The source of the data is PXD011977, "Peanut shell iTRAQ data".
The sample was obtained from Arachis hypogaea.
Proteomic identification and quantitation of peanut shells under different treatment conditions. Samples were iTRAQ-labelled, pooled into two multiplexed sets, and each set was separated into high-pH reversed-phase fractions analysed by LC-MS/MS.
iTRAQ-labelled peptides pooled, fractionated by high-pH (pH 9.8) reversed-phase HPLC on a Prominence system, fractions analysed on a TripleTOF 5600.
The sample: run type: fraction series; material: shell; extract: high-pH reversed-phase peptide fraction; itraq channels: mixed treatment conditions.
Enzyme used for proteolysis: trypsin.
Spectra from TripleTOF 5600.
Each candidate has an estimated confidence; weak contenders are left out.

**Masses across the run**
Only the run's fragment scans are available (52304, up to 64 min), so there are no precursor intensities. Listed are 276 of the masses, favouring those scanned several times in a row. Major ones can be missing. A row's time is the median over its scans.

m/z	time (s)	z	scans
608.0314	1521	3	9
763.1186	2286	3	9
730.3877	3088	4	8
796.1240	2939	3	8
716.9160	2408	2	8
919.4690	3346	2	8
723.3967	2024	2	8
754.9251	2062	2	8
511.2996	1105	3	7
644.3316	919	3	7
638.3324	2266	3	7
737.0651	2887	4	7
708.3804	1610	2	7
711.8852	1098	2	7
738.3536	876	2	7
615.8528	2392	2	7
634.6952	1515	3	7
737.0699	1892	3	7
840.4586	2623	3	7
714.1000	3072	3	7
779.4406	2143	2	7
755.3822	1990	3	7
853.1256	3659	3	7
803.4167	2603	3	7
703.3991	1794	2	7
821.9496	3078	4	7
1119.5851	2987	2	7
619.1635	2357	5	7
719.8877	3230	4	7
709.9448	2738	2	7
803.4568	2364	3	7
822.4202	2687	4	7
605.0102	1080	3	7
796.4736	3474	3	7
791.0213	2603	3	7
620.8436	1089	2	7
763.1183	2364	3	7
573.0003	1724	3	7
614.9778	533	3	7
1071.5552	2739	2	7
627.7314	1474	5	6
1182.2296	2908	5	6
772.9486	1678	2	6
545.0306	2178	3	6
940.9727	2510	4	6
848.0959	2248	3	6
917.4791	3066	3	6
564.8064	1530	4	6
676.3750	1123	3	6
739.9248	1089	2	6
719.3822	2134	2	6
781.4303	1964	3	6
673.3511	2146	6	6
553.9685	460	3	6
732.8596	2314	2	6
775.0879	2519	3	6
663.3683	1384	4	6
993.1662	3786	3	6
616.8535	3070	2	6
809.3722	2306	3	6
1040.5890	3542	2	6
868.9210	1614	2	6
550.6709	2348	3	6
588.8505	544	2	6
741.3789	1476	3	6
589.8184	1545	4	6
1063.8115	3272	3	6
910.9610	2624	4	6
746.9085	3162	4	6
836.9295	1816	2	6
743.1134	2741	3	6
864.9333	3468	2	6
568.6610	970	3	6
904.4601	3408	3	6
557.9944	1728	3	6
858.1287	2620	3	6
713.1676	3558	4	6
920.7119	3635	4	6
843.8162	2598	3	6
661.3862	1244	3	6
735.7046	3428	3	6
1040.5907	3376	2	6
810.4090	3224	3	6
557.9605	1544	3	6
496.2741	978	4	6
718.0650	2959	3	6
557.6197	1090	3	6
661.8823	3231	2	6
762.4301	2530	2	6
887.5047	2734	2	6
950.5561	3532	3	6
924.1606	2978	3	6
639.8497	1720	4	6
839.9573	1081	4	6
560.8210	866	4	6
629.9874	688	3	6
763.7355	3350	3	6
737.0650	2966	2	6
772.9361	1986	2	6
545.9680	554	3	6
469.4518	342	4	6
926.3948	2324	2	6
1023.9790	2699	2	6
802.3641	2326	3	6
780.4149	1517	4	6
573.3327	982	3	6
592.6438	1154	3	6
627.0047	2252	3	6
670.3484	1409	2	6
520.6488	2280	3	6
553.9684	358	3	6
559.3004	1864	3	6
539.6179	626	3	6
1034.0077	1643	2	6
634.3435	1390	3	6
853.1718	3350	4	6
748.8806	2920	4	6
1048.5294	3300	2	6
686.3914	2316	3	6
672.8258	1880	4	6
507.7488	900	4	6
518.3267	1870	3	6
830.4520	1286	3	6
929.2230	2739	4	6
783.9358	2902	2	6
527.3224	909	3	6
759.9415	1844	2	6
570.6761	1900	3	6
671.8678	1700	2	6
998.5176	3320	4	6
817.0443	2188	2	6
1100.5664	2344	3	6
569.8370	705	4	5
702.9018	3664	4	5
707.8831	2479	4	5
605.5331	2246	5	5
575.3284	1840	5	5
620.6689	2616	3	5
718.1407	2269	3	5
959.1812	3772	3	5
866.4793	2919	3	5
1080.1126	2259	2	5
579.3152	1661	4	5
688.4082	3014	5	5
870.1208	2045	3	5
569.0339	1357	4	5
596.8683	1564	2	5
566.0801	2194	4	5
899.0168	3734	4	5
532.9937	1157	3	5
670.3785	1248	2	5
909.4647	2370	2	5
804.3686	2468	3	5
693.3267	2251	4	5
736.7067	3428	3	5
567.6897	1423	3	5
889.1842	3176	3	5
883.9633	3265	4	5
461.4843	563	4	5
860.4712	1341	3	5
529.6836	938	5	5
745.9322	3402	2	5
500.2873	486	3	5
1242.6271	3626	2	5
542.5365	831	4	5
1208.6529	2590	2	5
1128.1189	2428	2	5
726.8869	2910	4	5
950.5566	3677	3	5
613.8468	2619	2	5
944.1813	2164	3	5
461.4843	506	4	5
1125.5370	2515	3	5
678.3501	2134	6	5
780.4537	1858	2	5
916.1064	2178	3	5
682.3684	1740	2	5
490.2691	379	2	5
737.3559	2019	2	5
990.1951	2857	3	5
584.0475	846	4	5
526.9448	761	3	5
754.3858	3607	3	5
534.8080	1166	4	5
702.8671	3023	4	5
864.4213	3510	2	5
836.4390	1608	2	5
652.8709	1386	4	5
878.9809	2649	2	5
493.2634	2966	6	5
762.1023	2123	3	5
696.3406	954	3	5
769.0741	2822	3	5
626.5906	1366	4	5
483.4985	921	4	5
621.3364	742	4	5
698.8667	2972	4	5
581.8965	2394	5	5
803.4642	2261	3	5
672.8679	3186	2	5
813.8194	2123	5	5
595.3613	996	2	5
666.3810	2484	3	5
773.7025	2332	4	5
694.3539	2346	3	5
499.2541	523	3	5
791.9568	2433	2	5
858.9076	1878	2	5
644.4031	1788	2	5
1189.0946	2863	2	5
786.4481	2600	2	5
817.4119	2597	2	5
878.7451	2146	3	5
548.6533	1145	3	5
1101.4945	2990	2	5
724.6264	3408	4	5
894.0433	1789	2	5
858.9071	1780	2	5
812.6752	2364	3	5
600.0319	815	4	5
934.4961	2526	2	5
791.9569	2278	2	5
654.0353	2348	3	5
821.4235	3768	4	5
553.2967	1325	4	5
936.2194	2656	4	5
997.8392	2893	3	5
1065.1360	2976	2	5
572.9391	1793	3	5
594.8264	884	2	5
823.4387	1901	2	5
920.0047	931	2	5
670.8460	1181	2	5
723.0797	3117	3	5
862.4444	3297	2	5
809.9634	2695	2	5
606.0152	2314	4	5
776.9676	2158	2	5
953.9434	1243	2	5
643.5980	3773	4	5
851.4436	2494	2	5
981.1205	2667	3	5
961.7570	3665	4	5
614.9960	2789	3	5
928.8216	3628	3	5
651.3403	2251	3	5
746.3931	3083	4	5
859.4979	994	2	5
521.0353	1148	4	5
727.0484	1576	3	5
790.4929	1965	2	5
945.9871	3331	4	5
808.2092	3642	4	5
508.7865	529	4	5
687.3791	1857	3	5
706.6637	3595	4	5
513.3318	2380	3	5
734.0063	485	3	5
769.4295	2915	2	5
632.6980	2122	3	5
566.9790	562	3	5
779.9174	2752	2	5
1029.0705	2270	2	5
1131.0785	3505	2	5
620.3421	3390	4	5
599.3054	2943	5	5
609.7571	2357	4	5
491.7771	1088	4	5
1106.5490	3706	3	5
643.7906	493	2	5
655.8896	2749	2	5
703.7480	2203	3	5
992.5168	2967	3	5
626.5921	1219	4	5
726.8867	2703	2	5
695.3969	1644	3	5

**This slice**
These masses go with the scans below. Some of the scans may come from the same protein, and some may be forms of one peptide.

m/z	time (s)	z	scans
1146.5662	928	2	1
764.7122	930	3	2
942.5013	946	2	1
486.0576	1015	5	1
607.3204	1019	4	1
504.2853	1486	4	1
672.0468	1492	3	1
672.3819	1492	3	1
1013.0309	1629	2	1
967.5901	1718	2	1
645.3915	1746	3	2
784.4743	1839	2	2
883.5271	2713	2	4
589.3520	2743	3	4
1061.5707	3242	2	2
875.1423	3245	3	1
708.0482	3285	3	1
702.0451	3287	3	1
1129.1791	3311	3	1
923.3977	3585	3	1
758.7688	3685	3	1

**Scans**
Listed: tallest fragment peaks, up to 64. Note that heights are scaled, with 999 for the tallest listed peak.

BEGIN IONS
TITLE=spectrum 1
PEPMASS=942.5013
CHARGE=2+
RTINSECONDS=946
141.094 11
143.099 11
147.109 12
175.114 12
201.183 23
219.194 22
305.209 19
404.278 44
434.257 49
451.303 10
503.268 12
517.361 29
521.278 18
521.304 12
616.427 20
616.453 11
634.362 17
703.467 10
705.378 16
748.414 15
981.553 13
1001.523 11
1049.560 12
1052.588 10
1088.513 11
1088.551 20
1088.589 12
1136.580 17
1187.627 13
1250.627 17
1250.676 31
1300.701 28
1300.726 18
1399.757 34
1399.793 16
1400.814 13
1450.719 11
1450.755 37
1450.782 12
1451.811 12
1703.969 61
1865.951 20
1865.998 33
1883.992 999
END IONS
Top hit: (itraq8)-ESINSASSVTQTLSR
Posterior probability: 0.90
Source protein: Enhancer of mRNA-decapping protein 4 WD40 repeat region domain-containing protein (Ahy_B01g051986, A0A445ANH3)
Interpreted peaks: {"305.209": "whole tag", "434.257": "b1", "503.268": "b2-H2O", "521.278": "b2", "634.362": "b3", "705.378": "y6", "748.414": "b4", "1049.560": "y10", "1136.580": "y11", "1250.627": "y12", "1450.755": "y14", "1883.992": "precursor"}

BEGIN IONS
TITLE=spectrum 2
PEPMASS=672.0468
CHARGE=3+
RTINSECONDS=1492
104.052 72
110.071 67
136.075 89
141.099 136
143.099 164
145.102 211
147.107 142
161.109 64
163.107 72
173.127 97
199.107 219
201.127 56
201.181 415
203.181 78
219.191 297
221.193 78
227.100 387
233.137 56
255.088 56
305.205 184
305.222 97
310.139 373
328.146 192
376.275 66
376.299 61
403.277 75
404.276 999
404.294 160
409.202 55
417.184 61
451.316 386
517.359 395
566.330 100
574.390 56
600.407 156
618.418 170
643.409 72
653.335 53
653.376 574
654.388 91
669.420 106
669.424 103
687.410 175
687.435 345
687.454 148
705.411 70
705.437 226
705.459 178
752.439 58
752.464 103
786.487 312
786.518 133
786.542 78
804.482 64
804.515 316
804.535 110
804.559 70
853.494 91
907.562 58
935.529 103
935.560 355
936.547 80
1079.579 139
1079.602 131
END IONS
Top hit: (itraq8)-VITSVMPETVSDK(itraq8)
Posterior probability: 0.99
Source protein: Uncharacterized protein (Ahy_B02g060824, A0A445AJK4)
Interpreted peaks: {"104.052": "immonium M", "199.107": "internal-PE-CO", "227.100": "internal-PE", "310.139": "internal-PET-H2O", "328.146": "internal-PET", "404.276": "b1", "451.316": "y1", "517.359": "b2", "600.407": "b3-H2O", "618.418": "b3", "653.376": "y3", "687.435": "b4-H2O", "705.437": "b4", "752.439": "y4", "786.518": "b5-H2O", "804.515": "b5", "853.494": "y5", "907.562": "a6", "935.560": "b6", "1079.579": "y7"}

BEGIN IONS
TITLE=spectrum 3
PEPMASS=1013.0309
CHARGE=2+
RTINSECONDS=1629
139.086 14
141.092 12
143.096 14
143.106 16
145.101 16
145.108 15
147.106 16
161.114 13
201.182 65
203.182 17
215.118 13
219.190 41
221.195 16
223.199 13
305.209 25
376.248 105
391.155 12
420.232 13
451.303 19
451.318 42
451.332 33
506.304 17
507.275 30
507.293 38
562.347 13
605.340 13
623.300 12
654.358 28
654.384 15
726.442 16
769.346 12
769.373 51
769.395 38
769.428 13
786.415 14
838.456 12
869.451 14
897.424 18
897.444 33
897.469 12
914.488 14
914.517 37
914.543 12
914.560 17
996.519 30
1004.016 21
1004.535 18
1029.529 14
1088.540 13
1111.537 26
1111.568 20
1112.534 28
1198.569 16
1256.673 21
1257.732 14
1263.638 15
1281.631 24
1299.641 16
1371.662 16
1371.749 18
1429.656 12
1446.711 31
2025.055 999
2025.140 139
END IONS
Top hit: (itraq8)-AMFDQVDSTFQK(itraq8)
Posterior probability: 0.99
Source protein: Enhancer of mRNA-decapping protein 4 WD40 repeat region domain-containing protein (Ahy_B01g051986, A0A445ANH3)
Interpreted peaks: {"376.248": "b1", "451.318": "y1", "507.293": "b2", "562.347": "y2-NH3", "654.358": "b3", "726.442": "y3", "769.395": "b4", "869.451": "a5", "897.444": "b5", "914.517": "y5", "996.519": "b6", "1004.016": "precursor-H2O^2", "1004.535": "precursor-NH3^2", "1111.537": "b7", "1112.534": "b7 isotope", "1198.569": "b8", "1256.673": "y8", "1281.631": "b9-H2O", "1299.641": "b9", "1429.656": "b10-NH3", "1446.711": "b10", "2025.055": "precursor"}

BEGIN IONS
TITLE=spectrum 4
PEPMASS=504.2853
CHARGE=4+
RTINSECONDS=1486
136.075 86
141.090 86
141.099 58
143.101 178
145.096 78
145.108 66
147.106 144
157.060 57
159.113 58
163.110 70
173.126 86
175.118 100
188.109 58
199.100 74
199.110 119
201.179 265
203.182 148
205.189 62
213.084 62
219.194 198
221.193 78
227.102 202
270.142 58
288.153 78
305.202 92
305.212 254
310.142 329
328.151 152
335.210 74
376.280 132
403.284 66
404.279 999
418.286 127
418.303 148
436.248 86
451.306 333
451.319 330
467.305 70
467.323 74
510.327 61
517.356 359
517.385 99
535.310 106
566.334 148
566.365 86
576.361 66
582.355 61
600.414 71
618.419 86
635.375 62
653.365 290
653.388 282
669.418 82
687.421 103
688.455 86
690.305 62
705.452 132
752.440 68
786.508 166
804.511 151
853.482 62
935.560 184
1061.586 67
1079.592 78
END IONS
Same neutral mass as scan 2, in a different charge state and at about the same time. The peaks in common include that scan's b4, b5, b6, y1, y3, y4, y5 and y7.
Top hit: (itraq8)-VITSVMPETVSDK(itraq8)
Posterior probability: 0.99
Source protein: Uncharacterized protein (Ahy_B02g060824, A0A445AJK4)
Interpreted peaks: {"270.142": "internal-TSV-H2O", "288.153": "internal-TSV", "305.212": "whole tag", "310.142": "internal-PET-H2O", "328.151": "internal-PET", "376.280": "a1", "404.279": "b1", "451.319": "y1", "517.356": "b2", "566.334": "y2", "618.419": "b3", "635.375": "y3-H2O", "653.388": "y3", "687.421": "b4-H2O", "705.452": "b4", "752.440": "y4", "786.508": "b5-H2O", "804.511": "b5", "853.482": "y5", "935.560": "b6", "1061.586": "y7-H2O", "1079.592": "y7"}

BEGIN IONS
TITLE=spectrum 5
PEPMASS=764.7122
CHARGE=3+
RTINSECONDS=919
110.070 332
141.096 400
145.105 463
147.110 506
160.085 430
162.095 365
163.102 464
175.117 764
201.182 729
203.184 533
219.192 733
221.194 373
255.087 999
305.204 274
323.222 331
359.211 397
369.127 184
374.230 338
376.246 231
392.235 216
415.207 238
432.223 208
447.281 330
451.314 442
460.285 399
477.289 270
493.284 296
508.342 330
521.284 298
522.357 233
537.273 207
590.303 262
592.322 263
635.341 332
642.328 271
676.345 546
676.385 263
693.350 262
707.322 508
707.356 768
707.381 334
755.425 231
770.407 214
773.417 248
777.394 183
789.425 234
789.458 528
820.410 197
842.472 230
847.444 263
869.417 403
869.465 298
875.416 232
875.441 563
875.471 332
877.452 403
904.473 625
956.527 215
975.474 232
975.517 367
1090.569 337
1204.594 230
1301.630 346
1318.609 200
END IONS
Top hit: (itraq8)-SEADPAVNNDADLSETAIR
Posterior probability: 0.99
Source protein: SWIM-type domain-containing protein (Ahy_B09g097324, A0A444XP13)
Interpreted peaks: {"175.117": "y1", "460.285": "y4", "493.284": "a2", "521.284": "b2", "592.322": "b3", "707.356": "b4", "789.458": "y7", "847.444": "a6", "875.441": "b6", "904.473": "y8", "975.517": "y9", "1204.594": "y11", "1318.609": "y12"}

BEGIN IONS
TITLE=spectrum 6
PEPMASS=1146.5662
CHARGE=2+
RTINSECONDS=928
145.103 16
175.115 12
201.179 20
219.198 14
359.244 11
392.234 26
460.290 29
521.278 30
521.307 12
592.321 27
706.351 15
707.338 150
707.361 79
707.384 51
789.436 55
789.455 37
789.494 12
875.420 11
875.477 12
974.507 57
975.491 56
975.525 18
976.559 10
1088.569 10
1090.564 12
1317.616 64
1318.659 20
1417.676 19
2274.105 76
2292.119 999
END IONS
The same neutral mass as scan 5, at another charge and at about the same time. Recurring here: scan 5's b2, b3, b4, y4, y7 and y9.
Top hit: (itraq8)-SEADPAVNNDADLSETAIR
Posterior probability: 0.99
Source protein: SWIM-type domain-containing protein (Ahy_B09g097324, A0A444XP13)
Interpreted peaks: {"359.244": "y3", "460.290": "y4", "521.278": "b2", "592.321": "b3", "707.361": "b4", "789.455": "y7", "974.507": "b7", "975.525": "y9", "1088.569": "b8", "1317.616": "b10", "1417.676": "y13"}

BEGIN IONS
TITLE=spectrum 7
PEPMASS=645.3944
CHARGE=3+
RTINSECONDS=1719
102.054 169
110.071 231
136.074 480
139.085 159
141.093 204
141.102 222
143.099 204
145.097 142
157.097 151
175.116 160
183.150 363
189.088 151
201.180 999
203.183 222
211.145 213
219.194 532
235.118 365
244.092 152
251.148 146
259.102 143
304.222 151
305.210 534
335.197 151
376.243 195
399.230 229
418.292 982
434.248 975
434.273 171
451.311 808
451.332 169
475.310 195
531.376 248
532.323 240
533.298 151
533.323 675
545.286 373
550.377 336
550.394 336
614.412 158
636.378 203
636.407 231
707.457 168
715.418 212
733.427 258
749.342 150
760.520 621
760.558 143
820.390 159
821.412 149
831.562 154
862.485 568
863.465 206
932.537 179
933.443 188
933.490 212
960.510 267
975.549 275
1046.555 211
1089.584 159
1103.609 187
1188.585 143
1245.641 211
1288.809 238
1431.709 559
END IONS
Top hit: (itraq8)-EVISELQAPIVK(itraq8)
Posterior probability: 0.99
Source protein: Uncharacterized protein (Ahy_A01g001556, A0A445ENQ4)
Interpreted peaks: {"102.054": "immonium E", "305.210": "whole tag", "434.248": "b1", "451.311": "y1", "533.323": "b2", "550.394": "y2", "636.378": "y9-NH3^2", "715.418": "b4-H2O", "733.427": "b4", "760.520": "y4", "831.562": "y5", "862.485": "b5", "975.549": "b6", "1103.609": "b7"}

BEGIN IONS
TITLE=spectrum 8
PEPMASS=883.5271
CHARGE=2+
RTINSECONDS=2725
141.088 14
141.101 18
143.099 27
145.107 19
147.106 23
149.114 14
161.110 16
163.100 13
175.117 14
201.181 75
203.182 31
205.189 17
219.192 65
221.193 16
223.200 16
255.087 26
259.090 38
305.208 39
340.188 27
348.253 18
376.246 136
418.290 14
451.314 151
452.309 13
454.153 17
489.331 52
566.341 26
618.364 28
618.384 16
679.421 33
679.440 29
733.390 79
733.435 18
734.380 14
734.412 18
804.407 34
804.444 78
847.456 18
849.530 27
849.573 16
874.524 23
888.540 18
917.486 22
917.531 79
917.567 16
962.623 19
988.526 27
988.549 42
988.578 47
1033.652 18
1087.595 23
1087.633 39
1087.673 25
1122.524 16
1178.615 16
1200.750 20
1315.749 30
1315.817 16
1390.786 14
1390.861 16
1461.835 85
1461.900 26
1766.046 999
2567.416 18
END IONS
Top hit: (itraq8)-ALEDAIAVLDK(itraq8)
Posterior probability: 0.99
Source protein: T-complex protein 1 subunit gamma (Ahy_B09g097473, A0A444XPS3)
Interpreted peaks: {"348.253": "a1", "376.246": "b1", "451.314": "y1", "489.331": "b2", "566.341": "y2", "618.384": "b3", "679.421": "y3", "733.390": "b4", "804.444": "b5", "849.530": "y5", "874.524": "precursor-H2O^2", "917.531": "b6", "962.623": "y6", "988.549": "b7", "1033.652": "y7", "1087.633": "b8", "1315.749": "b10", "1390.786": "y10", "1766.046": "precursor"}

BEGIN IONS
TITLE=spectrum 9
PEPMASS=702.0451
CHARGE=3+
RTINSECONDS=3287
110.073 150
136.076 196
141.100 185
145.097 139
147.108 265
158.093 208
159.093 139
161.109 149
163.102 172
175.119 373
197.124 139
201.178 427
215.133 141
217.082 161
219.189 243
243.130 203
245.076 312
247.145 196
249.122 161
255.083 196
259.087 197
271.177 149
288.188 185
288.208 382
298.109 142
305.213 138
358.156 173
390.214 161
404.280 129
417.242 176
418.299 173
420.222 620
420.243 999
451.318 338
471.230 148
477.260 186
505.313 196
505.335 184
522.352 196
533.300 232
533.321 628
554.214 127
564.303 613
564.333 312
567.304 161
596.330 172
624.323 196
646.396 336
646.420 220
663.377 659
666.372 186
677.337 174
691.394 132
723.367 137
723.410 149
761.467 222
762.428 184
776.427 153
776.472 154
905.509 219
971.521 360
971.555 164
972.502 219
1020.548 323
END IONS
Top hit: (itraq8)-DLINN(-nh3)GGLDELVFELR
Posterior probability: 0.35
Next best: (itraq8)-DLIN(-nh3)NGGLDELVFELR 0.35
Source protein: Uncharacterized protein (Ahy_B02g060824, A0A445AJK4), if the peptide is right
Interpreted peaks (top candidate): {"158.093": "y1-NH3", "175.119": "y1", "271.177": "y2-NH3", "288.208": "y2", "305.213": "whole tag", "417.242": "y3", "420.243": "b1", "505.335": "a2", "533.321": "b2", "564.303": "y4", "567.304": "y9^2", "624.323": "y11^2", "646.420": "b3", "663.377": "y5", "776.472": "y6", "905.509": "y7", "971.521": "b7", "1020.548": "y8"}

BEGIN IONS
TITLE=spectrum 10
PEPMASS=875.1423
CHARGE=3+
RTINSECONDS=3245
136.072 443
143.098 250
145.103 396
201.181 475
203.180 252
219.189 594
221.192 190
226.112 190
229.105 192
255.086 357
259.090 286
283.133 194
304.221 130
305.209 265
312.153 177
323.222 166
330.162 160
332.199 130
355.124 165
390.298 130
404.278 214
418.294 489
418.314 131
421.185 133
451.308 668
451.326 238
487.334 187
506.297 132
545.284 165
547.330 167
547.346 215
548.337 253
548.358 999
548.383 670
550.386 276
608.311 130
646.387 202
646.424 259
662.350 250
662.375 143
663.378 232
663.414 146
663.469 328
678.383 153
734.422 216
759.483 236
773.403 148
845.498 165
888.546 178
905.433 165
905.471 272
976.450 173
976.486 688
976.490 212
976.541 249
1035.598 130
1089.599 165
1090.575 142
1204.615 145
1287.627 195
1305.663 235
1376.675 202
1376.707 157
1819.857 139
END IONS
Top hit: (itraq8)-LEN(deam)QDAIDTAIVGMLADPK(itraq8)
Posterior probability: 0.98
Source protein: Plasma membrane ATPase (Ahy_B01g057026, A0A445B027)
Interpreted peaks: {"332.199": "y3^2", "390.298": "a1", "418.294": "b1", "451.326": "y1", "547.346": "b2", "548.383": "y2", "646.387": "y3-NH3", "662.375": "b3", "663.414": "y3", "734.422": "y4", "773.403": "b4-NH3", "905.471": "b5", "976.490": "b6", "1035.598": "y7", "1089.599": "b7", "1204.615": "b8", "1287.627": "b9-H2O", "1305.663": "b9", "1376.675": "b10"}

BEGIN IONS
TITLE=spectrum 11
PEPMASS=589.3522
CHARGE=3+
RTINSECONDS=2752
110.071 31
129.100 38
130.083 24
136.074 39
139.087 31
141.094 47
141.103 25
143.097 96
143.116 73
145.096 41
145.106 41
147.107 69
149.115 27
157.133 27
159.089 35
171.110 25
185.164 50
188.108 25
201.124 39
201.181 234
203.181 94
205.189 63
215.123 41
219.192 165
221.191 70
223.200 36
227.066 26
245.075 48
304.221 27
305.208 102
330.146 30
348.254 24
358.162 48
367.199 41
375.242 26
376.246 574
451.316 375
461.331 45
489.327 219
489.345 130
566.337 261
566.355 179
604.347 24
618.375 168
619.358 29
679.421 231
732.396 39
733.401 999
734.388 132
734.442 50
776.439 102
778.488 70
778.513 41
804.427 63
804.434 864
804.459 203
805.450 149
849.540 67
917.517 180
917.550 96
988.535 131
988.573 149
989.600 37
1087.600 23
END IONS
The same neutral mass as scan 8, at another charge and at about the same time. Shared peaks include that scan's b3, b4, b5, b6, y1, y2, y3 and y5.
Top hit: (itraq8)-ALEDAIAVLDK(itraq8)
Posterior probability: 0.99
Source protein: T-complex protein 1 subunit gamma (Ahy_B09g097473, A0A444XPS3)
Interpreted peaks: {"143.116": "internal-AV-CO", "171.110": "internal-AV", "227.066": "internal-ED-H2O", "245.075": "internal-ED", "305.208": "whole tag", "348.254": "a1", "376.246": "b1", "451.316": "y1", "461.331": "a2", "489.327": "b2", "566.337": "y2", "618.375": "b3", "679.421": "y3", "733.401": "b4", "776.439": "a5", "778.488": "y4", "804.434": "b5", "849.540": "y5", "917.517": "b6", "988.573": "b7", "1087.600": "b8"}

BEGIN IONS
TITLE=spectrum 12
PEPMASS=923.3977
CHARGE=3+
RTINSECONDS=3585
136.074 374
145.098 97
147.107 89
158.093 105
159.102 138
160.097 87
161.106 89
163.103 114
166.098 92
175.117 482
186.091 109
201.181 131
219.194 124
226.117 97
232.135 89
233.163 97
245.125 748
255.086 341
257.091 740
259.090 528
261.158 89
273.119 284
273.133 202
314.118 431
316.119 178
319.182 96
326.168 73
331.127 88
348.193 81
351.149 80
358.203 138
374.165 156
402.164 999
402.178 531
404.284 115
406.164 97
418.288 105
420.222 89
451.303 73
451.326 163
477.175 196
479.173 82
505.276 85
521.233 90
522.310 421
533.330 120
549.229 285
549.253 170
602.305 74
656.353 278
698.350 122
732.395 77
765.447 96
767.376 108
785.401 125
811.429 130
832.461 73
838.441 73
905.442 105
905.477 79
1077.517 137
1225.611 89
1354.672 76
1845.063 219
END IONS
Top hit: unknown

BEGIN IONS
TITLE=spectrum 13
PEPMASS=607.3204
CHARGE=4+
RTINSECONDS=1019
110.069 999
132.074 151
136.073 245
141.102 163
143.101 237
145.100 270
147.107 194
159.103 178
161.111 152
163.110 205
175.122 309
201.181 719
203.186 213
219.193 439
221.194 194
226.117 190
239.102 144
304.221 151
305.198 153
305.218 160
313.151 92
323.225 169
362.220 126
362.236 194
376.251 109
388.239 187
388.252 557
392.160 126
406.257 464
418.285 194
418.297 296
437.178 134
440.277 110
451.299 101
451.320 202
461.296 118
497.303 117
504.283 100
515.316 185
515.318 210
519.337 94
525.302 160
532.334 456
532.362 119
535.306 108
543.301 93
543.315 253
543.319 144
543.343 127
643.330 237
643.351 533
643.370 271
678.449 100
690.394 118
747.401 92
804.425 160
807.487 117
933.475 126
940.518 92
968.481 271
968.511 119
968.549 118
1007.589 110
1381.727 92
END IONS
Top hit: (itraq8)-THFNELNQMAEEAK(itraq8)R
Posterior probability: 0.99
Source protein: Plasma membrane ATPase (Ahy_B01g057026, A0A445B027)
Interpreted peaks: {"110.069": "immonium H", "175.122": "y1", "406.257": "b1", "504.283": "y6^2", "515.318": "a2", "525.302": "b2-H2O", "543.319": "b2", "678.449": "y3", "690.394": "b3", "747.401": "y10^2", "804.425": "b4", "807.487": "y4", "933.475": "b5", "1007.589": "y6"}

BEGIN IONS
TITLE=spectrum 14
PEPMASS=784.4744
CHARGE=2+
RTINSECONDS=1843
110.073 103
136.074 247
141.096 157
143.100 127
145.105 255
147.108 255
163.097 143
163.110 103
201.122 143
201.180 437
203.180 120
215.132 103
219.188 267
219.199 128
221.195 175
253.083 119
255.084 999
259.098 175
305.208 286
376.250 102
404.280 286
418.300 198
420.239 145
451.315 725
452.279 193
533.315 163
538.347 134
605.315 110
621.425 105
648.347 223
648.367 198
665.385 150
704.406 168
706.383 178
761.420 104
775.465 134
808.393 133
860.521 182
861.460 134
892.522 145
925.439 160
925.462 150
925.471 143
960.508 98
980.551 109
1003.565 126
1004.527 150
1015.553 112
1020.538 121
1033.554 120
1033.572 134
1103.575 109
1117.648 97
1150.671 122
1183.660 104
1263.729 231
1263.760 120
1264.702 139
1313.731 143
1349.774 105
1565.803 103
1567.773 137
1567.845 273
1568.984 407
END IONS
Top hit: (itraq8)-IDDIVSGIK(itraq8)
Posterior probability: 0.98
Source protein: a variant or close relative of T-complex protein 1 subunit gamma (Ahy_B09g097473, A0A444XPS3)
Interpreted peaks: {"418.300": "b1", "451.315": "y1", "533.315": "b2", "621.425": "y3", "648.347": "b3", "761.420": "b4", "775.465": "precursor-H2O^2", "1117.648": "b8", "1150.671": "y8"}

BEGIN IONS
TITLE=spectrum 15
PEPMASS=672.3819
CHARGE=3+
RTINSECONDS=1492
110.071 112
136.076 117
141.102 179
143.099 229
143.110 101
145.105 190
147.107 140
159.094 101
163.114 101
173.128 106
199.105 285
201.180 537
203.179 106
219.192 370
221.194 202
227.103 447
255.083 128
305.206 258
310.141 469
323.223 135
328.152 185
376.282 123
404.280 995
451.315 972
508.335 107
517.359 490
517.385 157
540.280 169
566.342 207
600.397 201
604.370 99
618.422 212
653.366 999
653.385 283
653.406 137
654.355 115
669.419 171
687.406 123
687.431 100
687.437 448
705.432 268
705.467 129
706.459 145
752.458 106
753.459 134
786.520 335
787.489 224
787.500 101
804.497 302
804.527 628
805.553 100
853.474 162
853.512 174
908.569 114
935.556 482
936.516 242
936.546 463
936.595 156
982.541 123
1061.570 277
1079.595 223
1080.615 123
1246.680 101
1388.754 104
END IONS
Top hit: (itraq8)-VITSVMPETVSDK(itraq8) via the M+1 peak
Posterior probability: 0.99
Source protein: Uncharacterized protein (Ahy_B02g060824, A0A445AJK4)
Interpreted peaks: {"310.141": "internal-PET-H2O", "328.152": "internal-PET", "376.282": "a1", "404.280": "b1", "451.315": "y1", "517.359": "b2", "566.342": "y2", "600.397": "b3-H2O", "618.422": "b3", "653.385": "y3", "687.437": "b4-H2O", "705.432": "b4", "752.458": "y4", "753.459": "y4 isotope", "804.527": "b5", "935.556": "b6", "982.541": "y6", "1061.570": "y7-H2O", "1079.595": "y7"}

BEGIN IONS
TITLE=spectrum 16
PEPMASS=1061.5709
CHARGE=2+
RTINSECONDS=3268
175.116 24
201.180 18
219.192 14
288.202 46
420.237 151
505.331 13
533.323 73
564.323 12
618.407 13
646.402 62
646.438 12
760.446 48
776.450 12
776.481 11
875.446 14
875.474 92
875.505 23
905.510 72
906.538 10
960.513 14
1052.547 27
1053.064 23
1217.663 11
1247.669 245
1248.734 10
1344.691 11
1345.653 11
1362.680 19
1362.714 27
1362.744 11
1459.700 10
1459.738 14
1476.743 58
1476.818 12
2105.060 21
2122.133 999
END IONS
Top hit: (itraq8)-DLINN(deam)GGLDELVFELR
Posterior probability: 0.99
Source protein: Uncharacterized protein (Ahy_B02g060824, A0A445AJK4)
Interpreted peaks: {"175.116": "y1", "288.202": "y2", "420.237": "b1", "505.331": "a2", "533.323": "b2", "564.323": "y4", "618.407": "a3", "646.402": "b3", "760.446": "b4", "776.481": "y6", "875.474": "b5", "905.510": "y7", "1052.547": "precursor-H2O^2", "1053.064": "precursor-NH3^2", "1247.669": "y11", "1344.691": "y12-H2O", "1345.653": "y12-NH3", "1362.680": "y12", "1459.700": "y13-NH3", "1459.738": "b11", "1476.743": "y13", "2122.133": "precursor"}

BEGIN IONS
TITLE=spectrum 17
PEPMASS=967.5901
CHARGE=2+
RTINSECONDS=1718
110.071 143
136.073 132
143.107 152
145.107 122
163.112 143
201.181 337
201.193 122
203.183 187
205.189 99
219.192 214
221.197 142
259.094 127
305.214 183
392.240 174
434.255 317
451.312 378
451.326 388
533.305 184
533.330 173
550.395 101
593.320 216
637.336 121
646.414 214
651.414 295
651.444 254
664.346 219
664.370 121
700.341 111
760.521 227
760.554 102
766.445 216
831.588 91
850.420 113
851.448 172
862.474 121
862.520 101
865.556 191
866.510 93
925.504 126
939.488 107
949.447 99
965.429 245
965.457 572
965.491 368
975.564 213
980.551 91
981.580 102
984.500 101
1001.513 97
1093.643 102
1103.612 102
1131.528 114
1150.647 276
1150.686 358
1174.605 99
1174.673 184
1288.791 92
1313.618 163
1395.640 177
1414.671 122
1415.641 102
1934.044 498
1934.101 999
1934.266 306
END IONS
Same neutral mass as scan 7, at another charge and at about the same time. The peaks in common include that scan's b1, b2, b5, b6, b7, y1, y2 and y4.
Top hit: (itraq8)-EVISELQAPIVK(itraq8)
Posterior probability: 0.99
Source protein: Uncharacterized protein (Ahy_A01g001556, A0A445ENQ4)
Interpreted peaks: {"305.214": "whole tag", "434.255": "b1", "451.312": "y1", "533.330": "b2", "550.395": "y2", "646.414": "b3", "760.521": "y4", "862.474": "b5", "975.564": "b6", "1103.612": "b7", "1174.673": "b8", "1288.791": "y9"}

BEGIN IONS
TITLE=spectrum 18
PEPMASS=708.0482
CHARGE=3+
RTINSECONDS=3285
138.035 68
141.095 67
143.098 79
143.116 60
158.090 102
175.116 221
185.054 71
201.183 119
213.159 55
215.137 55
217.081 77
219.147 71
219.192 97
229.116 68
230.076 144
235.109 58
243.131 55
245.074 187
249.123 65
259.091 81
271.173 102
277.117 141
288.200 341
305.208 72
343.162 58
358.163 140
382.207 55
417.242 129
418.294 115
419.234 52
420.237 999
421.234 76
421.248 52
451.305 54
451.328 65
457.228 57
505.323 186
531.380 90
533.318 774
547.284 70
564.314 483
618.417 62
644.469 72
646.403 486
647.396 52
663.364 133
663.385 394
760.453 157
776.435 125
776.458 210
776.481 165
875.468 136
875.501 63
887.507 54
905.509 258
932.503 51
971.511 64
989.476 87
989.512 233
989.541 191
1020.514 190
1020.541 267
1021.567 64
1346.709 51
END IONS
Same neutral mass as scan 16, in a different charge state and at about the same time. Recurring here: scan 16's b2, b3, b4, b5, y1, y2, y4 and y7.
Top hit: (itraq8)-DLINN(deam)GGLDELVFELR
Posterior probability: 0.98
Source protein: Uncharacterized protein (Ahy_B02g060824, A0A445AJK4)
Interpreted peaks: {"158.090": "y1-NH3", "175.116": "y1", "213.159": "internal-LV", "215.137": "internal-EL-CO", "217.081": "internal-DE-CO", "229.116": "internal-LD", "230.076": "internal-NN(deam)", "243.131": "internal-EL", "245.074": "internal-DE", "249.123": "internal-FE-CO", "271.173": "y2-NH3", "277.117": "internal-FE", "288.200": "y2", "305.208": "whole tag", "417.242": "y3", "420.237": "b1", "457.228": "internal-DELV", "505.323": "a2", "533.318": "b2", "547.284": "y4-NH3", "564.314": "y4", "618.417": "a3", "646.403": "b3", "663.385": "y5", "760.453": "b4", "776.458": "y6", "875.468": "b5", "887.507": "y7-H2O", "905.509": "y7", "932.503": "b6", "971.511": "b7-H2O", "989.512": "b7", "1020.541": "y8"}

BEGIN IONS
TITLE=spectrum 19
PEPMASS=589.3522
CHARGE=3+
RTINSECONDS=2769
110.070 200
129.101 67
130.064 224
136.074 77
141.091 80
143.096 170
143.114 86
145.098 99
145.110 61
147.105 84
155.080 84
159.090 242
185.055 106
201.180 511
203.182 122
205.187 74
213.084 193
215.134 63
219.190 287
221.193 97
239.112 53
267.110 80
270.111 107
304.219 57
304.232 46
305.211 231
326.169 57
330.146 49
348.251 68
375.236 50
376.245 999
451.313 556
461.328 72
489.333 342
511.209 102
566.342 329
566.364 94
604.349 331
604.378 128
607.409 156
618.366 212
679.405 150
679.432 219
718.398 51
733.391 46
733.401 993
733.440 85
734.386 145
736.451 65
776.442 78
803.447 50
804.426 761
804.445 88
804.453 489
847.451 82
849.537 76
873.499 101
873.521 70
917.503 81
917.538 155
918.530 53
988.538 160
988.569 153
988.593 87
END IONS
The same precursor as scan 11 and at about the same time. Shared peaks include that scan's b3, b4, b5, b7, y1, y2, y3 and y5.
Top hit: (itraq8)-ALEDAIAVLDK(itraq8)
Posterior probability: 0.99
Source protein: T-complex protein 1 subunit gamma (Ahy_B09g097473, A0A444XPS3)
Interpreted peaks: {"305.211": "whole tag", "348.251": "a1", "376.245": "b1", "451.313": "y1", "489.333": "b2", "566.342": "y2", "618.366": "b3", "679.432": "y3", "733.401": "b4", "776.442": "a5", "804.445": "b5", "849.537": "y5", "917.538": "b6", "988.569": "b7"}

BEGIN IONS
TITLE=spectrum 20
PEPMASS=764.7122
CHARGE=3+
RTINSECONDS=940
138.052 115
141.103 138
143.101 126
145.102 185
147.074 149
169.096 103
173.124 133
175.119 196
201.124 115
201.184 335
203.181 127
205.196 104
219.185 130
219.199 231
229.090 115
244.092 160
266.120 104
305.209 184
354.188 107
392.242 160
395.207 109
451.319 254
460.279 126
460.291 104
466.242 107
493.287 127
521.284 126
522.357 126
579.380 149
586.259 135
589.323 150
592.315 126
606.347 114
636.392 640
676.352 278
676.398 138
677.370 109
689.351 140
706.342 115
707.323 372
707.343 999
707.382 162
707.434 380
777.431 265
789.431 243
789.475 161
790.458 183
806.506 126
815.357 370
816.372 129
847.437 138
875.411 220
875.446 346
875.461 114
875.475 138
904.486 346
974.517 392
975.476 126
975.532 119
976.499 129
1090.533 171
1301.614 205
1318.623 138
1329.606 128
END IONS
Same precursor as scan 5 and at about the same time. Shared peaks include that scan's b2, b3, b4, b6, y1, y4, y8 and y12.
Top hit: (itraq8)-SEADPAVNNDADLSETAIR
Posterior probability: 0.99
Source protein: SWIM-type domain-containing protein (Ahy_B09g097324, A0A444XP13)
Interpreted peaks: {"175.119": "y1", "305.209": "whole tag", "392.242": "b1", "460.291": "y4", "493.287": "a2", "521.284": "b2", "589.323": "y5", "592.315": "b3", "676.352": "y6", "689.351": "b4-H2O", "707.343": "b4", "789.431": "y7", "847.437": "a6", "875.446": "b6", "904.486": "y8", "974.517": "b7", "1090.533": "y10", "1301.614": "y12-NH3", "1318.623": "y12"}

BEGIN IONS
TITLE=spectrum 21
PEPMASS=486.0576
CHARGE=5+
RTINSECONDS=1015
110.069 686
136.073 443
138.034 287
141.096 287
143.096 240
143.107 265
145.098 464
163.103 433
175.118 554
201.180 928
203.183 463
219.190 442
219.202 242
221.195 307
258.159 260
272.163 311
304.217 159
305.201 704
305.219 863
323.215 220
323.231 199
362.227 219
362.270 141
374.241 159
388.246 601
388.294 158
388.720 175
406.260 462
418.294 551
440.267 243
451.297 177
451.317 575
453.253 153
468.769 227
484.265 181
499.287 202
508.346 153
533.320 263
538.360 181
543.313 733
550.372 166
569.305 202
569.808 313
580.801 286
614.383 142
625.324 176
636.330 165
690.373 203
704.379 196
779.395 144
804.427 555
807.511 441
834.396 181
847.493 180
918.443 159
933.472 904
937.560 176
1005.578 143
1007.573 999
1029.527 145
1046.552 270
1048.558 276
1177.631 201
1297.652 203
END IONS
The same neutral mass as scan 13, at another charge and at about the same time. Shared peaks include scan 13's b1, b2, b4, b5, y1 and y6.
Top hit: (itraq8)-THFNELNQMAEEAK(itraq8)R
Posterior probability: 0.99
Source protein: Plasma membrane ATPase (Ahy_B01g057026, A0A445B027)
Interpreted peaks: {"110.069": "immonium H", "175.118": "y1", "272.163": "b2^2", "304.217": "y2^2", "406.260": "b1", "468.769": "y5^2", "543.313": "b2", "569.808": "y7^2", "580.801": "b7^2", "625.324": "y8-NH3^2", "636.330": "b8-NH3^2", "804.427": "b4", "807.511": "y4", "933.472": "b5", "1007.573": "y6", "1029.527": "b6-NH3", "1046.552": "b6"}

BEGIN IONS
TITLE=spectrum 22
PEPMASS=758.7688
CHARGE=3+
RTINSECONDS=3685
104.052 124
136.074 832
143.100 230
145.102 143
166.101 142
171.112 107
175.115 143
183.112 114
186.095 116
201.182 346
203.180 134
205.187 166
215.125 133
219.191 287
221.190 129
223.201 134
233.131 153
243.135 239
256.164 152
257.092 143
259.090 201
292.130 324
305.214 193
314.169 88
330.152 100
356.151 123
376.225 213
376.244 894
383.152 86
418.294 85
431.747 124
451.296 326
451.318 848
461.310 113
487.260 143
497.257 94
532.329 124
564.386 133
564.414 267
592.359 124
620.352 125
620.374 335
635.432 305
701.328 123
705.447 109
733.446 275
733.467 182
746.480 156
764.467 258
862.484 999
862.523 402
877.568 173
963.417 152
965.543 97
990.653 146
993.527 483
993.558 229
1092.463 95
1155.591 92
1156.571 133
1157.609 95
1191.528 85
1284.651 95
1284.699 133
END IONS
Top hit: (itraq8)-APFLEMYQILEAIK(itraq8)
Posterior probability: 0.99
Source protein: RING-Gid-type domain-containing protein (Ahy_B03g062891, A0A444ZVU7)
Interpreted peaks: {"104.052": "immonium M", "136.074": "immonium Y", "314.169": "internal-LEA", "376.244": "b1", "451.318": "y1", "564.386": "y2", "592.359": "a3", "620.374": "b3", "635.432": "y3", "733.446": "b4", "746.480": "y4-H2O", "764.467": "y4", "862.484": "b5", "877.568": "y5", "990.653": "y6", "993.527": "b6", "1156.571": "b7", "1284.651": "b8"}

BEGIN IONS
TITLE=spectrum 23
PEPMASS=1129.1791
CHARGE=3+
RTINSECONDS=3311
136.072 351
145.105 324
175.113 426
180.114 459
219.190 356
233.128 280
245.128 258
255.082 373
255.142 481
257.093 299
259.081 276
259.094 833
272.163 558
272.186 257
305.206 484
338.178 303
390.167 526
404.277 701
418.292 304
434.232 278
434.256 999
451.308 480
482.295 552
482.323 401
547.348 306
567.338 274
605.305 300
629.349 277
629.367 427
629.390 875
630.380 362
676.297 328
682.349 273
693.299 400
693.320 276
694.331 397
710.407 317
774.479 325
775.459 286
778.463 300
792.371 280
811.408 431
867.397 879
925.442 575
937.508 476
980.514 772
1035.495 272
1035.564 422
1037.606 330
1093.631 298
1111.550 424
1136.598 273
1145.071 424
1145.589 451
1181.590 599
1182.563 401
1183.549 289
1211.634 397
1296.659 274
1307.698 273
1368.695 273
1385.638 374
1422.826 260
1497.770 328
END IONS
Top hit: (itraq8)-VYDENWANDENSFEADFGAYDFPIPR
Posterior probability: 0.90
Source protein: Sucrose synthase (Ahy_A03g011257, A0A445DQ72)
Interpreted peaks: {"136.072": "immonium Y", "255.142": "y2-NH3", "404.277": "b1", "482.295": "y4", "567.338": "b2", "629.367": "y5", "811.408": "b4", "925.442": "b5", "1182.563": "b7"}

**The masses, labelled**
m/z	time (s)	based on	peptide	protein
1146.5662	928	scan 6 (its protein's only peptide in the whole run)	(itraq8)-SEADPAVNNDADLSETAIR	SWIM-type domain-containing protein (A0A444XP13) (rests on one peptide)
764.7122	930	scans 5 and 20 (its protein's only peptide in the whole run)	(itraq8)-SEADPAVNNDADLSETAIR	SWIM-type domain-containing protein (A0A444XP13) (rests on one peptide)
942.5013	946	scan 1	(itraq8)-ESINSASSVTQTLSR	Enhancer of mRNA-decapping protein 4 WD40 repeat region domain-containing protein (A0A445ANH3)
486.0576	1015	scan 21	(itraq8)-THFNELNQMAEEAK(itraq8)R	Plasma membrane ATPase (A0A445B027)
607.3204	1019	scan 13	(itraq8)-THFNELNQMAEEAK(itraq8)R	Plasma membrane ATPase (A0A445B027)
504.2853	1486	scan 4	(itraq8)-VITSVMPETVSDK(itraq8)	Uncharacterized protein (A0A445AJK4)
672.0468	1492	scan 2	(itraq8)-VITSVMPETVSDK(itraq8)	Uncharacterized protein (A0A445AJK4)
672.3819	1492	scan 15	(itraq8)-VITSVMPETVSDK(itraq8) via the M+1 peak	Uncharacterized protein (A0A445AJK4)
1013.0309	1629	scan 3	(itraq8)-AMFDQVDSTFQK(itraq8)	Enhancer of mRNA-decapping protein 4 WD40 repeat region domain-containing protein (A0A445ANH3)
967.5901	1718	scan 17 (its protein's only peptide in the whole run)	(itraq8)-EVISELQAPIVK(itraq8)	Uncharacterized protein (A0A445ENQ4) (rests on one peptide)
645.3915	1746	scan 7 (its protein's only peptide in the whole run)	(itraq8)-EVISELQAPIVK(itraq8)	Uncharacterized protein (A0A445ENQ4) (rests on one peptide)
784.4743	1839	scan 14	(itraq8)-IDDIVSGIK(itraq8)	a variant or close relative of T-complex protein 1 subunit gamma (A0A444XPS3)
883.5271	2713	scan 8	(itraq8)-ALEDAIAVLDK(itraq8)	T-complex protein 1 subunit gamma (A0A444XPS3)
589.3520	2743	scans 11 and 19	(itraq8)-ALEDAIAVLDK(itraq8)	T-complex protein 1 subunit gamma (A0A444XPS3)
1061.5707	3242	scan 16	(itraq8)-DLINN(deam)GGLDELVFELR	Uncharacterized protein (A0A445AJK4)
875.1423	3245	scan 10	(itraq8)-LEN(deam)QDAIDTAIVGMLADPK(itraq8)	Plasma membrane ATPase (A0A445B027)
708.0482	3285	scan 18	(itraq8)-DLINN(deam)GGLDELVFELR	Uncharacterized protein (A0A445AJK4)
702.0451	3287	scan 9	(itraq8)-DLINN(-nh3)GGLDELVFELR (only a guess)	Uncharacterized protein (A0A445AJK4), if the peptide is right
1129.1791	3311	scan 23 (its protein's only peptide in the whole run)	(itraq8)-VYDENWANDENSFEADFGAYDFPIPR	Sucrose synthase (A0A445DQ72) (rests on one peptide)
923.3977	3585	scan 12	no label	-
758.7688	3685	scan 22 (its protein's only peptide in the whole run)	(itraq8)-APFLEMYQILEAIK(itraq8)	RING-Gid-type domain-containing protein (A0A444ZVU7) (rests on one peptide)

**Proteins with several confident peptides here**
- Scans 1 and 3: 2 peptides of Enhancer of mRNA-decapping protein 4 WD40 repeat region domain-containing protein (Ahy_B01g051986, A0A445ANH3). These scans cover residues 1142-1153 and 1179-1193 of its 2560 residues.
- Scans 2, 4, 15, 16 and 18: 2 peptides of Uncharacterized protein (Ahy_B02g060824, A0A445AJK4). These scans cover residues 120-132 and 223-238 of its 386 residues. Scan 9 may belong here too.
- Scans 8, 11, 14 and 19: 2 peptides of T-complex protein 1 subunit gamma (Ahy_B09g097473, A0A444XPS3) or of its close relatives.
- Scans 10, 13 and 21: 2 peptides of Plasma membrane ATPase (Ahy_B01g057026, A0A445B027). These scans cover residues 372-390 and 905-919 of its 956 residues.